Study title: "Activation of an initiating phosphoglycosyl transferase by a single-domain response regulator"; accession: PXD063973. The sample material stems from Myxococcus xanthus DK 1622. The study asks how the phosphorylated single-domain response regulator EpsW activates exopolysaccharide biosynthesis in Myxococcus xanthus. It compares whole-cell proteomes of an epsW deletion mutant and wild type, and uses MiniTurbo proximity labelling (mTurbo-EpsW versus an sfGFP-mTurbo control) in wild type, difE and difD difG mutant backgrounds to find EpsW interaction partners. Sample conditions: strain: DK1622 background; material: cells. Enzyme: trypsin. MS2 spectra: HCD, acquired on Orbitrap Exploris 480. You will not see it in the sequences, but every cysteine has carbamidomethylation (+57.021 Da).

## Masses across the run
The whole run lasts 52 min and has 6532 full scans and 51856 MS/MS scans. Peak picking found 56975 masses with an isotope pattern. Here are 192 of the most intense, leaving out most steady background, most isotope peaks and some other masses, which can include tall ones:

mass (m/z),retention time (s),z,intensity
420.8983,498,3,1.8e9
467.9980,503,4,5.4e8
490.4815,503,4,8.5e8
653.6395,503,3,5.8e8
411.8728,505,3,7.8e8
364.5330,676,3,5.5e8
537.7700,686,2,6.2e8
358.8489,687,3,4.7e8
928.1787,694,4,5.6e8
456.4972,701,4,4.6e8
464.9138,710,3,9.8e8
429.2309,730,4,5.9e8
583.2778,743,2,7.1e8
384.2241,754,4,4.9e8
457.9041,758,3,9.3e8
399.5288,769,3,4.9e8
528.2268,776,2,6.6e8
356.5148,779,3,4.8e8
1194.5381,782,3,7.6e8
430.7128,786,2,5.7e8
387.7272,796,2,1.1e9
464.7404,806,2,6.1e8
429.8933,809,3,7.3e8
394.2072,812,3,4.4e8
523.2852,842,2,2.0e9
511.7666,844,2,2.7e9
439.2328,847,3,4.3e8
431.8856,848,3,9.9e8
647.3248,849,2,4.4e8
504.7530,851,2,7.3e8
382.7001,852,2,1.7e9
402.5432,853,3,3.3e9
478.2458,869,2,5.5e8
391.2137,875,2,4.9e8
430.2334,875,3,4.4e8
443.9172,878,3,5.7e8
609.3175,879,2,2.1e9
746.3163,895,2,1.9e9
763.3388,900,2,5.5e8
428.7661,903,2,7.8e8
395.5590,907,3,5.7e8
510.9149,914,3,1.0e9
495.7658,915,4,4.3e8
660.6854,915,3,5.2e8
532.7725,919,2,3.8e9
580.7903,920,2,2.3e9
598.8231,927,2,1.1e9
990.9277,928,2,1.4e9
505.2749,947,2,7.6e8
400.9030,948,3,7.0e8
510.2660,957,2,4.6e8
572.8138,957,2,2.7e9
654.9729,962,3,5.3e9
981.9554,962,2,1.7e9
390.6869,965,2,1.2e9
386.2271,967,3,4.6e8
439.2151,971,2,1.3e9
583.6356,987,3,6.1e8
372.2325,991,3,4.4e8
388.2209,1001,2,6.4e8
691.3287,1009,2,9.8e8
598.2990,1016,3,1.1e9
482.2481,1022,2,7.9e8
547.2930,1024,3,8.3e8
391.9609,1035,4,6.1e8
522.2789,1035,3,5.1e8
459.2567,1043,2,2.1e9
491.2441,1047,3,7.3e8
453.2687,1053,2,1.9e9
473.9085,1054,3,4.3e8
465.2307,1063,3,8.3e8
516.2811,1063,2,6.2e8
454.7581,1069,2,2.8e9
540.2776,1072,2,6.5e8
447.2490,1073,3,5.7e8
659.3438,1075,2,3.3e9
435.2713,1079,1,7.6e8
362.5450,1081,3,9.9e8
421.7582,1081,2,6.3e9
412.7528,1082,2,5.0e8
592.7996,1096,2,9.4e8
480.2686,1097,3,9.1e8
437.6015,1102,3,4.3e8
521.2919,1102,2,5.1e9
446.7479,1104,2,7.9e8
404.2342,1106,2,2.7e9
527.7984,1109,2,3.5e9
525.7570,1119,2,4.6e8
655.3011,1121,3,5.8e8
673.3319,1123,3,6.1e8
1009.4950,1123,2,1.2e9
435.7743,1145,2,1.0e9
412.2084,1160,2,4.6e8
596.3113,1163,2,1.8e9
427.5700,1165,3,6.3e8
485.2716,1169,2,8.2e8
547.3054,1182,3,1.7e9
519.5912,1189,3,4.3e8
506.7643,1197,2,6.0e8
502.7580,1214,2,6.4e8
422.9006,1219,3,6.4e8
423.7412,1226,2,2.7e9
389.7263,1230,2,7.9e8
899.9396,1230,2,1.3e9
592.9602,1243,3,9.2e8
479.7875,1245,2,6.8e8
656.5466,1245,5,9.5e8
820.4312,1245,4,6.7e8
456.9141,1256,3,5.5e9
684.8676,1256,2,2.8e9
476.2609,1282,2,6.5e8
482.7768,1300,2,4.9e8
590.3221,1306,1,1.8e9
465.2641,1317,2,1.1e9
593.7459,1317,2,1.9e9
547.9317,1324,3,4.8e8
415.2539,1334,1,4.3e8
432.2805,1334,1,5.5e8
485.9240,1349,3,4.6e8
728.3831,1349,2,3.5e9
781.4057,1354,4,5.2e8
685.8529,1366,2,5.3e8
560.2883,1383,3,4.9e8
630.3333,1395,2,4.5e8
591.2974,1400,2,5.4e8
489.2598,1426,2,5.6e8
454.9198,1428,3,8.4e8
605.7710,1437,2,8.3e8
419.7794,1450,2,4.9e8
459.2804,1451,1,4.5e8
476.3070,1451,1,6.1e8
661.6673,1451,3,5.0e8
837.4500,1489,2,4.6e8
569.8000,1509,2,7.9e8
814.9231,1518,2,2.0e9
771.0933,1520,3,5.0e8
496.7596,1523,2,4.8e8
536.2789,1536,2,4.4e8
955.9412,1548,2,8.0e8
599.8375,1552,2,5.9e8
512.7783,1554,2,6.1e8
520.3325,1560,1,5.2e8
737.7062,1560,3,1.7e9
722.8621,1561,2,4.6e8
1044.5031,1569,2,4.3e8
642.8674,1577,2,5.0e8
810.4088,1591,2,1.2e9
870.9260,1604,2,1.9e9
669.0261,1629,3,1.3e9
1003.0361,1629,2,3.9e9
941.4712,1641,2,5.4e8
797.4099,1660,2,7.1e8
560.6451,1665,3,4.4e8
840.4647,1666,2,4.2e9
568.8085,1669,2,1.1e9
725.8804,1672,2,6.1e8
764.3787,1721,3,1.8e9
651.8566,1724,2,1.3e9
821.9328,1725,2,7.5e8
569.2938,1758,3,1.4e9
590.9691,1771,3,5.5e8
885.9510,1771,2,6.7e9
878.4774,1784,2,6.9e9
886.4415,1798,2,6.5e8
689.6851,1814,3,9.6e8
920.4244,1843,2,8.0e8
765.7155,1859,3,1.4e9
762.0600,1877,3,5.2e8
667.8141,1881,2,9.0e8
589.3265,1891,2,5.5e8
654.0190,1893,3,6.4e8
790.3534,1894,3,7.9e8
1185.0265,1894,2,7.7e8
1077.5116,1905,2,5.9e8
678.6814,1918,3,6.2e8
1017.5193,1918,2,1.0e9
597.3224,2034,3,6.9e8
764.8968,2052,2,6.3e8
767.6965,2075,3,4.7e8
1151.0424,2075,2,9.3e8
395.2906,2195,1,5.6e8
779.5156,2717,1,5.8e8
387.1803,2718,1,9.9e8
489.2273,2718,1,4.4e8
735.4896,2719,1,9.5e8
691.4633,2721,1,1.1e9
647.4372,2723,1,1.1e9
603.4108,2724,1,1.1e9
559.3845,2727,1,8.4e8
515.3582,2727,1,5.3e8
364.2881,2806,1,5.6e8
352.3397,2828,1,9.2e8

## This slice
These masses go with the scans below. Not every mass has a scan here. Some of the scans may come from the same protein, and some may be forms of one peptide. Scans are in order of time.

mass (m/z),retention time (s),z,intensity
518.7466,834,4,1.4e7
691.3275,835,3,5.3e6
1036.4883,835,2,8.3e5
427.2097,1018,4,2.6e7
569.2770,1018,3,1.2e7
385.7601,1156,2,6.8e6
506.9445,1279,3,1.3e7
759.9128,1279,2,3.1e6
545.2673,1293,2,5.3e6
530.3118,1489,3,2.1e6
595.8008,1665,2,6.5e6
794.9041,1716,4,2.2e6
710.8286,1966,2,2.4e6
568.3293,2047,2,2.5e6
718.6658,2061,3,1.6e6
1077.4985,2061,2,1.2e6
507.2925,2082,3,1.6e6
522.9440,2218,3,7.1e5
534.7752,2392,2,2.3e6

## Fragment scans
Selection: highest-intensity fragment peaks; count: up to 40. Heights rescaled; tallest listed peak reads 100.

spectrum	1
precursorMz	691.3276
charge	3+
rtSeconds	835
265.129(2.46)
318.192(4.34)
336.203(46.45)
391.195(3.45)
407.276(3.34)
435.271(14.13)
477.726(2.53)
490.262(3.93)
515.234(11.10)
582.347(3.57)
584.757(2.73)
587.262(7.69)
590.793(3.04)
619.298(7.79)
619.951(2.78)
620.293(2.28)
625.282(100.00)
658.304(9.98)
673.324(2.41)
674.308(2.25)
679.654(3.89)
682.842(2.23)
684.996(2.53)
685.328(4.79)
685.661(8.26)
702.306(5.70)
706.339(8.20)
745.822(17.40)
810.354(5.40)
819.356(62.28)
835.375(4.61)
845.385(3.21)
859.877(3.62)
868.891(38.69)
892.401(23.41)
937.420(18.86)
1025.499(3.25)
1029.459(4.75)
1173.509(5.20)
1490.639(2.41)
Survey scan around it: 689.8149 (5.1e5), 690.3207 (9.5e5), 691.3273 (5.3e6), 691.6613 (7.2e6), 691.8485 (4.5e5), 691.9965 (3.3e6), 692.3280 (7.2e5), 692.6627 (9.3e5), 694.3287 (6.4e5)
Putative peptide: VVHVFSTEGSHGESEVSER
Reliability: secure
Lower-ranked matches: -
From: Peptide chain release factor 3 (prfC, Q1CZP6)
Labelled peaks:
  391.195 y3 +SER
  490.262 y4 +V
  706.339 y6 +SE
  835.375 y7 +E
  892.401 y8 +G
  1029.459 y9 +H
  515.234 y9++
  1173.509 y11 +GS
  587.262 y11++
  702.306 y13++ +TE
  1490.639 y14 +S
  745.822 y14++
  819.356 y15++ +F
  868.891 y16++ +V
  937.420 y17++ +H
  625.282 y17+++
  658.304 y18+++ +V
  336.203 b3 +VVH
  435.271 b4 +V
  590.793 b11++
  810.354 y15-H2O++
  859.877 y16-H2O++
  318.192 b3-H2O
  1025.499 b10-H2O
  407.276 a4
  685.328 precursor-H2O+++
  685.661 precursor-H2O+++ isotope

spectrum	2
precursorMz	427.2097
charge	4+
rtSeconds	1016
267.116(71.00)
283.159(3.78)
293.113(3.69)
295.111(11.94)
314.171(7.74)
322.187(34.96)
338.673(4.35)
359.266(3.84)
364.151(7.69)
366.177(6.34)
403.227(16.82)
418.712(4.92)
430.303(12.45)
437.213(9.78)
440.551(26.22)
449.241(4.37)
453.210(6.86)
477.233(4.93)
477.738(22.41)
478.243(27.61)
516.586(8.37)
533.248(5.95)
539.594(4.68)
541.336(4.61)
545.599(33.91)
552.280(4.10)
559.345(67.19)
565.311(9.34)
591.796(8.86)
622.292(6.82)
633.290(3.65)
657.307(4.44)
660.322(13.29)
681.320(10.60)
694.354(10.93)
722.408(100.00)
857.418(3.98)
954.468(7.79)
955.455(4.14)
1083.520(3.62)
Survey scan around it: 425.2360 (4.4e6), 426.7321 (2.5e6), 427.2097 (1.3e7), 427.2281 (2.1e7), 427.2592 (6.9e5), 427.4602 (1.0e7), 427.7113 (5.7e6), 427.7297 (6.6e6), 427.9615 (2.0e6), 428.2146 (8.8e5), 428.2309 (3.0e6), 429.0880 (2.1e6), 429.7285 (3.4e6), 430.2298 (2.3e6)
Putative peptide: ASDIHVEPYEKDFR
Reliability: secure
Lower-ranked matches: -
From: Type IV pilus assembly ATPase PilB (pilB, Q1D098)
Labelled peaks:
  322.187 y2 +FR
  437.213 y3 +D
  565.311 y4 +K
  283.159 y4++
  694.354 y5 +E
  857.418 y6 +Y
  954.468 y7 +P
  477.738 y7++
  1083.520 y8 +E
  591.796 y9++ +V
  660.322 y10++ +H
  440.551 y10+++
  478.243 y11+++ +I
  516.586 y12+++ +D
  545.599 y13+++ +S
  338.673 y5-H2O++
  533.248 y8-H2O++
  366.177 internal-DIH
  453.210 internal-SDIH
  633.290 internal-PYEKD
Probably mixed in: MYEAIVK (2+, m/z 427.23): b2 295.111, y3 359.266, y4 430.303, y5 559.345, y6 722.408

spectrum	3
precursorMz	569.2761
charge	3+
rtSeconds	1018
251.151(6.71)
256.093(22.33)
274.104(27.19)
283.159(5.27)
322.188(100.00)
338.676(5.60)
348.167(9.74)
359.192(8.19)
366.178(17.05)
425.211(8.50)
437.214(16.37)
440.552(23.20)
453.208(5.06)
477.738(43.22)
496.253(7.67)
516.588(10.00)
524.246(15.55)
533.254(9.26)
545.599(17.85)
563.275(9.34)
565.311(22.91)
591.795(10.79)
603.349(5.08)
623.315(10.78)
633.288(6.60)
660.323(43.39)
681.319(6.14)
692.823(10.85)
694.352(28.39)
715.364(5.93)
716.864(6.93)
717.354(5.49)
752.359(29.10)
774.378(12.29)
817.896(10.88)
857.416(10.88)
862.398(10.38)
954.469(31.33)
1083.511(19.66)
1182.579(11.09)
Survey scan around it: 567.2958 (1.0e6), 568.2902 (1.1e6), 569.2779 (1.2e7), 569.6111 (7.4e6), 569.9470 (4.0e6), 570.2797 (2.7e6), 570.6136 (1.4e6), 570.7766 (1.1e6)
Same neutral mass as scan 2, at another charge and at about the same time. Shared peaks include that scan's y6, y7, y7++, y8, y9++, y10++, y12+++ and y13+++.
Putative peptide: ASDIHVEPYEKDFR
Reliability: secure
Lower-ranked matches: -
From: Type IV pilus assembly ATPase PilB (pilB, Q1D098)
Labelled peaks:
  322.188 y2 +FR
  437.214 y3 +D
  565.311 y4 +K
  283.159 y4++
  694.352 y5 +E
  857.416 y6 +Y
  954.469 y7 +P
  477.738 y7++
  1083.511 y8 +E
  1182.579 y9 +V
  591.795 y9++
  660.323 y10++ +H
  716.864 y11++ +I
  774.378 y12++ +D
  516.588 y12+++
  817.896 y13++ +S
  545.599 y13+++
  274.104 b3 +ASD
  524.246 b5 +IH
  623.315 b6 +V
  752.359 b7 +E
  425.211 b8++ +P
  692.823 b12++
  338.676 y5-H2O++
  533.254 y8-H2O++
  256.093 b3-H2O
  496.253 a5
  563.275 precursor-H2O+++
  251.151 internal-IH
  366.178 internal-DIH
  453.208 internal-SDIH
  633.288 internal-PYEKD

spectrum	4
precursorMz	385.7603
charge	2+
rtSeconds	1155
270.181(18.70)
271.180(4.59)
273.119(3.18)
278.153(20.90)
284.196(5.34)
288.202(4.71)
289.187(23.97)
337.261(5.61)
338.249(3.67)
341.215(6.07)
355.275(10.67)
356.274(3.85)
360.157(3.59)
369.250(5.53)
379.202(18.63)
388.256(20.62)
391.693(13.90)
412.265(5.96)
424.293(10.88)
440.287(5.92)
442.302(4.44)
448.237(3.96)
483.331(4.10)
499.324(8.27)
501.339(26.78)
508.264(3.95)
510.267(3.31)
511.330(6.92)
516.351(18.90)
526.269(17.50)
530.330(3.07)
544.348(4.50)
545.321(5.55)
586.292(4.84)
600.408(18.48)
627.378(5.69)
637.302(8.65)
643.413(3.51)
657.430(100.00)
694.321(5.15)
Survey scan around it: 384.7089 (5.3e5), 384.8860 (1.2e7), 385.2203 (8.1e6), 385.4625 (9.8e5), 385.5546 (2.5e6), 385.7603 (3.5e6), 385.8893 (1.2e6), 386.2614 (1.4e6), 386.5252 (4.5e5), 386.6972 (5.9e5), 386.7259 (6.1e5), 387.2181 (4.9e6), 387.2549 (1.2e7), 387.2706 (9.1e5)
Putative peptide: LVGLAGIK
Reliability: uncertain
Lower-ranked matches: LGVLAGIK, outside chance
Two adjacent residues could be the other way round.
From: allantoinase (BHS09_29465, A0AAE6G4X8), if the peptide is right
Labelled peaks for the leading candidate:
  388.256 y4
  501.339 y5 +L
  657.430 y7 +VG
  270.181 b3 +LVG
Probably mixed in: KLLSGQFTMK (3+, m/z 384.89): y2 278.153, y3 379.202, b4 442.302, b5 499.324, y4 526.269

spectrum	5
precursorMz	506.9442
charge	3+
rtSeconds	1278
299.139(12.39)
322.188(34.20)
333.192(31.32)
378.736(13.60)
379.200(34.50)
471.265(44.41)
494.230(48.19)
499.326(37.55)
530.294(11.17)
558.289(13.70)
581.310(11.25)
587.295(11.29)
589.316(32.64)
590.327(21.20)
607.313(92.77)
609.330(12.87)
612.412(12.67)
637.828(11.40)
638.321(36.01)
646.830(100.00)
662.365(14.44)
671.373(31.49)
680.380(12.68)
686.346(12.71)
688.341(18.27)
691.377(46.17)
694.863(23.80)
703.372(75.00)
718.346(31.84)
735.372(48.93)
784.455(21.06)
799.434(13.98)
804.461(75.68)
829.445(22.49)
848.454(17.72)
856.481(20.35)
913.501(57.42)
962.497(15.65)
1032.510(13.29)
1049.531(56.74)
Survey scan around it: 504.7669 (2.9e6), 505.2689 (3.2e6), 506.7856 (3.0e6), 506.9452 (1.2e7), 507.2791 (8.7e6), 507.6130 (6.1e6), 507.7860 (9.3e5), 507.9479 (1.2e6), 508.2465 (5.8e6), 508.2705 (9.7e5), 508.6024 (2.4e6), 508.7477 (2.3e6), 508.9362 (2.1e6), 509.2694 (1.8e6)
Putative peptide: LLDKSNLQLDMTK
Reliability: secure
Lower-ranked matches: -
From: Type IV pilus assembly ATPase PilB (pilB, Q1D098)
Labelled peaks:
  379.200 y3 +MTK
  494.230 y4 +D
  607.313 y5 +L
  735.372 y6 +Q
  848.454 y7 +L
  962.497 y8 +N
  1049.531 y9 +S
  589.316 y10++ +K
  646.830 y11++ +D
  703.372 y12++ +L
  671.373 b6
  784.455 b7 +L
  718.346 y6-NH3
  1032.510 y9-NH3
  637.828 y11-H2O++
  638.321 y11-NH3++
  694.863 y12-NH3++

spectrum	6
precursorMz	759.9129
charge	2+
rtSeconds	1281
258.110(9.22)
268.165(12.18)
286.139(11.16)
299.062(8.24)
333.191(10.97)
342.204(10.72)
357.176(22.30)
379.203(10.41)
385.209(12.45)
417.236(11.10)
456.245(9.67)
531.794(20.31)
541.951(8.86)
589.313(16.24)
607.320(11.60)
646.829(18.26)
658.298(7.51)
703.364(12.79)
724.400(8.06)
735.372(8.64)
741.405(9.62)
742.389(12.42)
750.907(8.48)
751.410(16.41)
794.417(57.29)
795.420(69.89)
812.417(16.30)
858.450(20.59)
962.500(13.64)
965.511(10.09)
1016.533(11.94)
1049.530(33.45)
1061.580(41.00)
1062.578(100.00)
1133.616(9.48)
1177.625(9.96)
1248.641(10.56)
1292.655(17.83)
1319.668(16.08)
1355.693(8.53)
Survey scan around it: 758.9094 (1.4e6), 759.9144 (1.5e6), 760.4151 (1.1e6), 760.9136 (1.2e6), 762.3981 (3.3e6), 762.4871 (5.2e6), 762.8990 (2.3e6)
The same neutral mass as scan 5, at another charge and at about the same time. Shared peaks include that scan's y3, y5, y6, y8, y9, y10++, y11++ and y12++.
Putative peptide: LLDKSNLQLDMTK
Reliability: secure
Lower-ranked matches: -
From: Type IV pilus assembly ATPase PilB (pilB, Q1D098)
Labelled peaks:
  379.203 y3 +MTK
  607.320 y5 +LD
  735.372 y6 +Q
  962.500 y8 +NL
  1049.530 y9 +S
  1177.625 y10 +K
  589.313 y10++
  1292.655 y11 +D
  646.829 y11++
  703.364 y12++ +L
  342.204 b3 +LLD
  1355.693 b12-NH3
  750.907 precursor-H2O++
  751.410 precursor-NH3++
  357.176 internal-QLD

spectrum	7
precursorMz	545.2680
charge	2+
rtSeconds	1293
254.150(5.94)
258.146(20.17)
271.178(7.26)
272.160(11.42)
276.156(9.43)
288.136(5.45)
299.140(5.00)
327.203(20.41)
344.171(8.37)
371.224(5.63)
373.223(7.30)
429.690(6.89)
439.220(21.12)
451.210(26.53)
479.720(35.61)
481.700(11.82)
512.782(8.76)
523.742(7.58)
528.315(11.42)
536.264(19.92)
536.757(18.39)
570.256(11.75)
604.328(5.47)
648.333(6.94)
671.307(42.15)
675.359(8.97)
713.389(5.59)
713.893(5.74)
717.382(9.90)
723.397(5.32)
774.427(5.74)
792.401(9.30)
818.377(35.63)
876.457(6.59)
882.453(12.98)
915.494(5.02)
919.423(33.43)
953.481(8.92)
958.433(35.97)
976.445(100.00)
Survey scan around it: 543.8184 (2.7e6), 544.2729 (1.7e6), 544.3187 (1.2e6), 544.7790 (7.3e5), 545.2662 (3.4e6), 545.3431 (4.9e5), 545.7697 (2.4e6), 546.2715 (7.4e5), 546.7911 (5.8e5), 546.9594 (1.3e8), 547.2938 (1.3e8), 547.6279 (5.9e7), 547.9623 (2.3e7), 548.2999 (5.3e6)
Putative peptide: IGTFTMYEK
Reliability: secure
Lower-ranked matches: -
From: Type IV pilus assembly ATPase PilB (pilB, Q1D098)
Labelled peaks:
  276.156 y2 +EK
  439.220 y3 +Y
  570.256 y4 +M
  671.307 y5 +T
  818.377 y6 +F
  919.423 y7 +T
  976.445 y8 +G
  272.160 b3 +IGT
  258.146 y2-H2O
  451.210 y7-H2O++
  958.433 y8-H2O
  479.720 y8-H2O++
  254.150 b3-H2O
  536.264 precursor-H2O++
  536.757 precursor-NH3++

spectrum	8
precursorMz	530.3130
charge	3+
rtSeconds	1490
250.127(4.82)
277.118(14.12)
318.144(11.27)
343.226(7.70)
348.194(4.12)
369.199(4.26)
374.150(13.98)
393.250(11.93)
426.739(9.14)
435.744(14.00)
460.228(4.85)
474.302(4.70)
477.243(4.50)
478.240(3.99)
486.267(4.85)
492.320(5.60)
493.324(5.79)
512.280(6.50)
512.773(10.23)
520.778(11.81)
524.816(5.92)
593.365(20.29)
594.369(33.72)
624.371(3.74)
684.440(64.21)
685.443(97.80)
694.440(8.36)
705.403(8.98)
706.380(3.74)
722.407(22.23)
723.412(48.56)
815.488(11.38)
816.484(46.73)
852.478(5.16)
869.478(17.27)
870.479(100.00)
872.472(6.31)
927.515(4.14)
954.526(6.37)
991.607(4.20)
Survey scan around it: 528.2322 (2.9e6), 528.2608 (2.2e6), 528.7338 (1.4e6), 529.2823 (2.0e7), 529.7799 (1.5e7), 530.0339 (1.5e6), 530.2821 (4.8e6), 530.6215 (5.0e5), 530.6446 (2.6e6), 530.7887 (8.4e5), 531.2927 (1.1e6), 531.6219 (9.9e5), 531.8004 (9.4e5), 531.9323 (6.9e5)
Putative peptide: VLEAGAGPTVVLLHGR
Reliability: probable
Lower-ranked matches: -
From: Hydrolase, alpha/beta fold family (MXAN_5667, Q1D0L8)
Labelled peaks:
  369.199 y3 +HGR
  694.440 y6 +VLL
  991.607 y9 +PTV
  524.816 y10++ +G
  624.371 y13++ +AGA
Probably mixed in: NQMPLSVLR (2+, m/z 529.30): b3 374.150, y4 474.302, y6 684.440, y7 815.488

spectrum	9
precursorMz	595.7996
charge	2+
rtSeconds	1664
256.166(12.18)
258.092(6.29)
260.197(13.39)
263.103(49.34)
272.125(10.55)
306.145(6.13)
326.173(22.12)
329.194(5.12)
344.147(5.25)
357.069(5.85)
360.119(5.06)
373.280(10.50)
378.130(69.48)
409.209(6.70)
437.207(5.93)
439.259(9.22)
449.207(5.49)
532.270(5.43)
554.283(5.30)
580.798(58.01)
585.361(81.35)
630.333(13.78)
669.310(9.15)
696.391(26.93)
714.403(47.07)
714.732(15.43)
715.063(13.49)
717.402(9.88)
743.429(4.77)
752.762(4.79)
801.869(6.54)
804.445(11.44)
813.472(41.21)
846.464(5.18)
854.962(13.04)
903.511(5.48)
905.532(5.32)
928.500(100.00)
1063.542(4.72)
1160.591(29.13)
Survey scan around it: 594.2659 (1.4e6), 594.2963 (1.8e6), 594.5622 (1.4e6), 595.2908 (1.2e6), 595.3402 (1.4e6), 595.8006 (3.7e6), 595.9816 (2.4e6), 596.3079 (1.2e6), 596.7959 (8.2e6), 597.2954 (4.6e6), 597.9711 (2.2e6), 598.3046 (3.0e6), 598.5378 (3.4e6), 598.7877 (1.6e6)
Putative peptide: DFDVEPDIIK
Reliability: secure
Lower-ranked matches: -
From: Type IV pilus assembly ATPase PilB (pilB, Q1D098)
Labelled peaks:
  260.197 y2 +IK
  373.280 y3 +I
  585.361 y5 +PD
  714.403 y6 +E
  813.472 y7 +V
  928.500 y8 +D
  263.103 b2 +DF
  378.130 b3 +D
  696.391 y6-H2O
  360.119 b3-H2O
  326.173 internal-VEP
  344.147 internal-DVE
  439.259 internal-PDII

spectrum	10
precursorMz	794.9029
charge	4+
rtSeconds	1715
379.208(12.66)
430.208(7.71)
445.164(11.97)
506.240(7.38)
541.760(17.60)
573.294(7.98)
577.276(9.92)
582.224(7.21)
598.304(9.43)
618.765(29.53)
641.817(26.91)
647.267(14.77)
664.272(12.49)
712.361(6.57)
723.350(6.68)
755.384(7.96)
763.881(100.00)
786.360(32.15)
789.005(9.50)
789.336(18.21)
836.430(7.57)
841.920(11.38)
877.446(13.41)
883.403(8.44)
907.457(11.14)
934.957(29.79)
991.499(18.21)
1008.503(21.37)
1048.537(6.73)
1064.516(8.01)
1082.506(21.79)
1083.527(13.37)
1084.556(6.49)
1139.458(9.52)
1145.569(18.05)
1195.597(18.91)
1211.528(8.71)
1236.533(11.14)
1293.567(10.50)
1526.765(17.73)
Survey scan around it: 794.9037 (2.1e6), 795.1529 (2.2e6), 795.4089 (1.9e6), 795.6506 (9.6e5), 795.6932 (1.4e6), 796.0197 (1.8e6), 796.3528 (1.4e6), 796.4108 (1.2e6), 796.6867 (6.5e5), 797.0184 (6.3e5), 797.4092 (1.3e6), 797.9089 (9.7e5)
Putative peptide: KPAENVDEQALIDAGVPPDKIGTFTMYEK
Reliability: probable
Lower-ranked matches: -
From: Type IV pilus assembly ATPase PilB (pilB, Q1D098)
Labelled peaks:
  1526.765 y13
  763.881 y13++
  841.920 y15++ +GV
  877.446 y16++ +A
  934.957 y17++ +D
  991.499 y18++ +I
  883.403 b8
  506.240 b9++ +Q
  1082.506 b10 +A
  541.760 b10++
  1195.597 b11 +L
  598.304 b11++
  712.361 b13++ +ID

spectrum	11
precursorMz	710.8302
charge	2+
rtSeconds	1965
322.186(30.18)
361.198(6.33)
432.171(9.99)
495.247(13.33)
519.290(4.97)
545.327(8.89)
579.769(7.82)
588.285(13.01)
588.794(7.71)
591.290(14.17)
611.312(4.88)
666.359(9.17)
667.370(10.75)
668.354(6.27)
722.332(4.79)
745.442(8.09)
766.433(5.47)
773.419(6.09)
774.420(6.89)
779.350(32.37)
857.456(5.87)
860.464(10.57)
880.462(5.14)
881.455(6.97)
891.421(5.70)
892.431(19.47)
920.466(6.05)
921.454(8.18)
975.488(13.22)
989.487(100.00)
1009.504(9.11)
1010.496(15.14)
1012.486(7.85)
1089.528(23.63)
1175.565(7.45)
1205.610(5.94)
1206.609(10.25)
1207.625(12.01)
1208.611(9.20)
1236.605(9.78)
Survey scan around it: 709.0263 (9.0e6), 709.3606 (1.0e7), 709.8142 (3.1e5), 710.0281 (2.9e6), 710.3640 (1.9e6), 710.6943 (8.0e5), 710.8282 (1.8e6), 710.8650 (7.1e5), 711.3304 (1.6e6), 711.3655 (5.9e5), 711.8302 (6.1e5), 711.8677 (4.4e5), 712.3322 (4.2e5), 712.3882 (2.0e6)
Putative peptide: MNWPIGMGPDFR
Reliability: secure
Lower-ranked matches: -
From: Peptide chain release factor 3 (prfC, Q1CZP6)
Labelled peaks:
  322.186 y2 +FR
  591.290 y5 +GPD
  722.332 y6 +M
  779.350 y7 +G
  892.431 y8 +I
  989.487 y9 +P
  495.247 y9++
  1175.565 y10 +W
  588.285 y10++
  432.171 b3 +MNW
  579.769 y10-NH3++

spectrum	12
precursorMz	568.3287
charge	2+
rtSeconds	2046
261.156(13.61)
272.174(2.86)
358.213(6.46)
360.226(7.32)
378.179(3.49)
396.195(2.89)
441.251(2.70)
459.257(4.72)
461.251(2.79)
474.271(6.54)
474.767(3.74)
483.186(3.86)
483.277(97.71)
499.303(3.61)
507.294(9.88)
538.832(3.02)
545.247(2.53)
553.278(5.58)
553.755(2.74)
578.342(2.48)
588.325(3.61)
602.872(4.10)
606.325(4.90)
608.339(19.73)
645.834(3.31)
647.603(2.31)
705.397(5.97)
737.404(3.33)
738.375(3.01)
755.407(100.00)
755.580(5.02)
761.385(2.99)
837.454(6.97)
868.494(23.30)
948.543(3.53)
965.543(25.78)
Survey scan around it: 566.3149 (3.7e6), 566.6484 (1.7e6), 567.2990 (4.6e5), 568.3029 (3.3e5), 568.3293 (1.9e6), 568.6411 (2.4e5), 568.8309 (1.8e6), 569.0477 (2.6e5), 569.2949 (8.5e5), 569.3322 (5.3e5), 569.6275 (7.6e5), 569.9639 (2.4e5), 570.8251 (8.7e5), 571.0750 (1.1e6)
Putative peptide: GIPIFTFVNK
Reliability: secure
Lower-ranked matches: -
From: Peptide chain release factor 3 (prfC, Q1CZP6)
Labelled peaks:
  261.156 y2 +NK
  360.226 y3 +V
  507.294 y4 +F
  608.339 y5 +T
  755.407 y6 +F
  868.494 y7 +I
  965.543 y8 +P
  483.277 y8++
  737.404 y6-H2O
  738.375 y6-NH3
  474.271 y8-H2O++
  474.767 y8-NH3++
  358.213 internal-PIF
  378.179 internal-FTF-H2O
  396.195 internal-FTF
  459.257 internal-PIFT
  606.325 internal-PIFTF
  705.397 internal-PIFTFV

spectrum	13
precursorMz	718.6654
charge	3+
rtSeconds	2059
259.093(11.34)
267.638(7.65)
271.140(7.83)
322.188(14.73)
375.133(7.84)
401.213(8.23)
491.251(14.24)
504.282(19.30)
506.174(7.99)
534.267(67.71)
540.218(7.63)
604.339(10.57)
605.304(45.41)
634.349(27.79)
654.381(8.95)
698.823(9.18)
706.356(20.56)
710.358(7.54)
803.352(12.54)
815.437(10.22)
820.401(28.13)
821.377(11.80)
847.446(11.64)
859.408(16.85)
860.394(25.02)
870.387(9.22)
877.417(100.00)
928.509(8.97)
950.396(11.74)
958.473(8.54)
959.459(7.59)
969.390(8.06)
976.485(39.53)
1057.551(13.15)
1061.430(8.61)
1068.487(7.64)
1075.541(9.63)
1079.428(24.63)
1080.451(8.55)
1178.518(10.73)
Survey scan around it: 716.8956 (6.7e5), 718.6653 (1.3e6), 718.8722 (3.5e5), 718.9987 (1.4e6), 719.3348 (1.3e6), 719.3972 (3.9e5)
Putative peptide: MMDGATTLEEVVGNTAPDRF
Reliability: secure
Lower-ranked matches: -
From: Type IV pilus assembly ATPase PilB (pilB, Q1D098)
Labelled peaks:
  322.188 y2 +RF
  534.267 y4 +PD
  267.638 y4++
  605.304 y5 +A
  706.356 y6 +T
  820.401 y7 +N
  877.417 y8 +G
  976.485 y9 +V
  1075.541 y10 +V
  506.174 b5
  950.396 b9
  1079.428 b10 +E
  1178.518 b11 +V
  859.408 y8-H2O
  860.394 y8-NH3
  958.473 y9-H2O
  959.459 y9-NH3
  1057.551 y10-H2O
  803.352 b8-H2O
  1061.430 b10-H2O
  259.093 internal-EE
  271.140 internal-VGN
  375.133 internal-MDGA

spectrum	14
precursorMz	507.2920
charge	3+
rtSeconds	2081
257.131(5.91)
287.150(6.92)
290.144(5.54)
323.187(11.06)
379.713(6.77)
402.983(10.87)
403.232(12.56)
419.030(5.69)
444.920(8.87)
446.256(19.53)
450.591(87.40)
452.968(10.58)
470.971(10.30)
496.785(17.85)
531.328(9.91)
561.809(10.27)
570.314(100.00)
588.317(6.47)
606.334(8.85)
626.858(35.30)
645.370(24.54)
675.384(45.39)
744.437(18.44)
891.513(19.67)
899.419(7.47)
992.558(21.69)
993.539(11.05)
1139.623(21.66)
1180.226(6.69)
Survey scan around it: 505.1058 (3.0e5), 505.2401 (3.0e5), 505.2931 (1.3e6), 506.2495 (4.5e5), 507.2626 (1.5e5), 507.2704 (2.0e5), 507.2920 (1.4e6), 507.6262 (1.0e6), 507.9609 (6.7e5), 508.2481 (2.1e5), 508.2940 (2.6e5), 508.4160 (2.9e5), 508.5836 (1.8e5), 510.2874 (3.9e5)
Compared with scan 12, this peptide measures about 384.21 Da heavier. Shifted by that mass: scan 12's y2 to 645.370 (y5 here), y3 to 744.437 (y6 here), y4 to 891.513 (y7 here), y5 to 992.558 (y8 here), y6 to 1139.623 (y9 here).
Putative peptide: GIPIFTFVNKLDR
Reliability: secure
Lower-ranked matches: -
From: Peptide chain release factor 3 (prfC, Q1CZP6)
Labelled peaks:
  290.144 y2 +DR
  403.232 y3 +L
  531.328 y4 +K
  645.370 y5 +N
  323.187 y5++
  744.437 y6 +V
  891.513 y7 +F
  446.256 y7++
  992.558 y8 +T
  496.785 y8++
  1139.623 y9 +F
  570.314 y9++
  626.858 y10++ +I
  675.384 y11++ +P
  450.591 y11+++
  561.809 y9-NH3++
  606.334 internal-PIFTF

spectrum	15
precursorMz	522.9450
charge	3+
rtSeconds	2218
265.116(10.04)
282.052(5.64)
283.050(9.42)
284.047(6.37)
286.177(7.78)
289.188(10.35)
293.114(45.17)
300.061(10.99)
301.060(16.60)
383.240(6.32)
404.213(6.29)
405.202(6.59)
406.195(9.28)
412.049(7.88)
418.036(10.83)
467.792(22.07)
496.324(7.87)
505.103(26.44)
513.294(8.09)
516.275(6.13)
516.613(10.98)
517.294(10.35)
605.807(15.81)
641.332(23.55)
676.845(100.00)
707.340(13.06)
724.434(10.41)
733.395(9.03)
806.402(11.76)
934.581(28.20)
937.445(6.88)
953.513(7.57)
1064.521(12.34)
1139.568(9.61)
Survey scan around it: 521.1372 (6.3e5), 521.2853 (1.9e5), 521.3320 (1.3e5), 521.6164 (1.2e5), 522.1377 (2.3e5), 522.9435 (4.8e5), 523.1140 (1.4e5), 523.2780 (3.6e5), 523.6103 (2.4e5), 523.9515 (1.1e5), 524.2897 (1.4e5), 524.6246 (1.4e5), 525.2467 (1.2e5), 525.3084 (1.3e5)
Putative peptide: TLAAADAAVMLIDAAK and a sodium ion in place of a proton (+21.982 Da), position not fixed by the fragments
Reliability: probable
Lower-ranked matches: -
From: Peptide chain release factor 3 (prfC, Q1CZP6)
Labelled peaks:
  289.188 y3 +AAK
  404.213 y4 +D
  517.294 y5 +I
  1139.568 y11
  605.807 y12++ +A
  641.332 y13++ +A
  676.845 y14++ +A
  733.395 y15++ +L
  286.177 b3 +TLA
  707.340 b8
  806.402 b9 +V
  937.445 b10 +M

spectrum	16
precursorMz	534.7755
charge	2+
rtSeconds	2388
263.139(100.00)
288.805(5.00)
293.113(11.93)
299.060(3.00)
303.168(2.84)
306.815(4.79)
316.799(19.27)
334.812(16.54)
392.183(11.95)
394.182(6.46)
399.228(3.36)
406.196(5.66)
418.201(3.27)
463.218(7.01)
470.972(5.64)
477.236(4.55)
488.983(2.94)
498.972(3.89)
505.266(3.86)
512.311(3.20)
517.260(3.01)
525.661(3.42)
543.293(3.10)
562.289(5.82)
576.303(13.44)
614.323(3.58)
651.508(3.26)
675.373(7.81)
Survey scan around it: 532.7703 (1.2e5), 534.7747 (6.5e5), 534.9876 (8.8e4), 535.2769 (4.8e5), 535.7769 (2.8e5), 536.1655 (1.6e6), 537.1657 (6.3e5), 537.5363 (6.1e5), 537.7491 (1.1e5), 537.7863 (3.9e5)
Putative peptide: VAIYEVMPF
Reliability: uncertain
Lower-ranked matches: -
From: Type IV pilus assembly ATPase PilB (pilB, Q1D098), if the peptide is right
Labelled peaks:
  263.139 y2 +PF
  394.182 y3 +M
  576.303 b5
  675.373 b6 +V
  293.113 internal-YE
  392.183 internal-YEV
  406.196 internal-IYE
  477.236 internal-AIYE
  505.266 internal-IYEV

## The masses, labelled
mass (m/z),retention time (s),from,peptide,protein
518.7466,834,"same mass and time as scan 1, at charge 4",VVHVFSTEGSHGESEVSER,prfC
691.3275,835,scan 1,VVHVFSTEGSHGESEVSER,prfC
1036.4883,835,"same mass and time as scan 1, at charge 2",VVHVFSTEGSHGESEVSER,prfC
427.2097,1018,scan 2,ASDIHVEPYEKDFR,pilB
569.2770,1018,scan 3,ASDIHVEPYEKDFR,pilB
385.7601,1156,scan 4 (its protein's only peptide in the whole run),LVGLAGIK (only a guess),"allantoinase (A0AAE6G4X8), if the peptide is right (rests on one peptide)"
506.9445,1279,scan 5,LLDKSNLQLDMTK,pilB
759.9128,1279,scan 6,LLDKSNLQLDMTK,pilB
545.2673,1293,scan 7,IGTFTMYEK,pilB
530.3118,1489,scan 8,VLEAGAGPTVVLLHGR,"Hydrolase, alpha/beta fold family (Q1D0L8)"
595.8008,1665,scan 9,DFDVEPDIIK,pilB
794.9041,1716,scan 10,KPAENVDEQALIDAGVPPDKIGTFTMYEK,pilB
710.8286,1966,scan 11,MNWPIGMGPDFR,prfC
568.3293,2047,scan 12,GIPIFTFVNK,prfC
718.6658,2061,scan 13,MMDGATTLEEVVGNTAPDRF,pilB
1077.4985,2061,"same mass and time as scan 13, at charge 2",MMDGATTLEEVVGNTAPDRF,pilB
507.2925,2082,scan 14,GIPIFTFVNKLDR,prfC
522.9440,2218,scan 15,"TLAAADAAVMLIDAAK and a sodium ion in place of a proton (+21.982 Da), position not fixed by the fragments",prfC
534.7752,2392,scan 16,VAIYEVMPF (uncertain),"pilB, if the peptide is right"

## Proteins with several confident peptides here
- Scans 1, 11, 12, 14 and 15: 5 peptides of Peptide chain release factor 3 (prfC, Q1CZP6). These scans cover residues 101-116, 133-145, 168-179 and 188-206 of its 541 residues.
- Scans 2, 3, 5, 6, 7, 9, 10 and 13: 6 peptides of Type IV pilus assembly ATPase PilB (pilB, Q1D098). These scans cover residues 66-75, 195-208, 283-295, 459-487 and 547-566 of its 566 residues. Scan 16 may belong here too.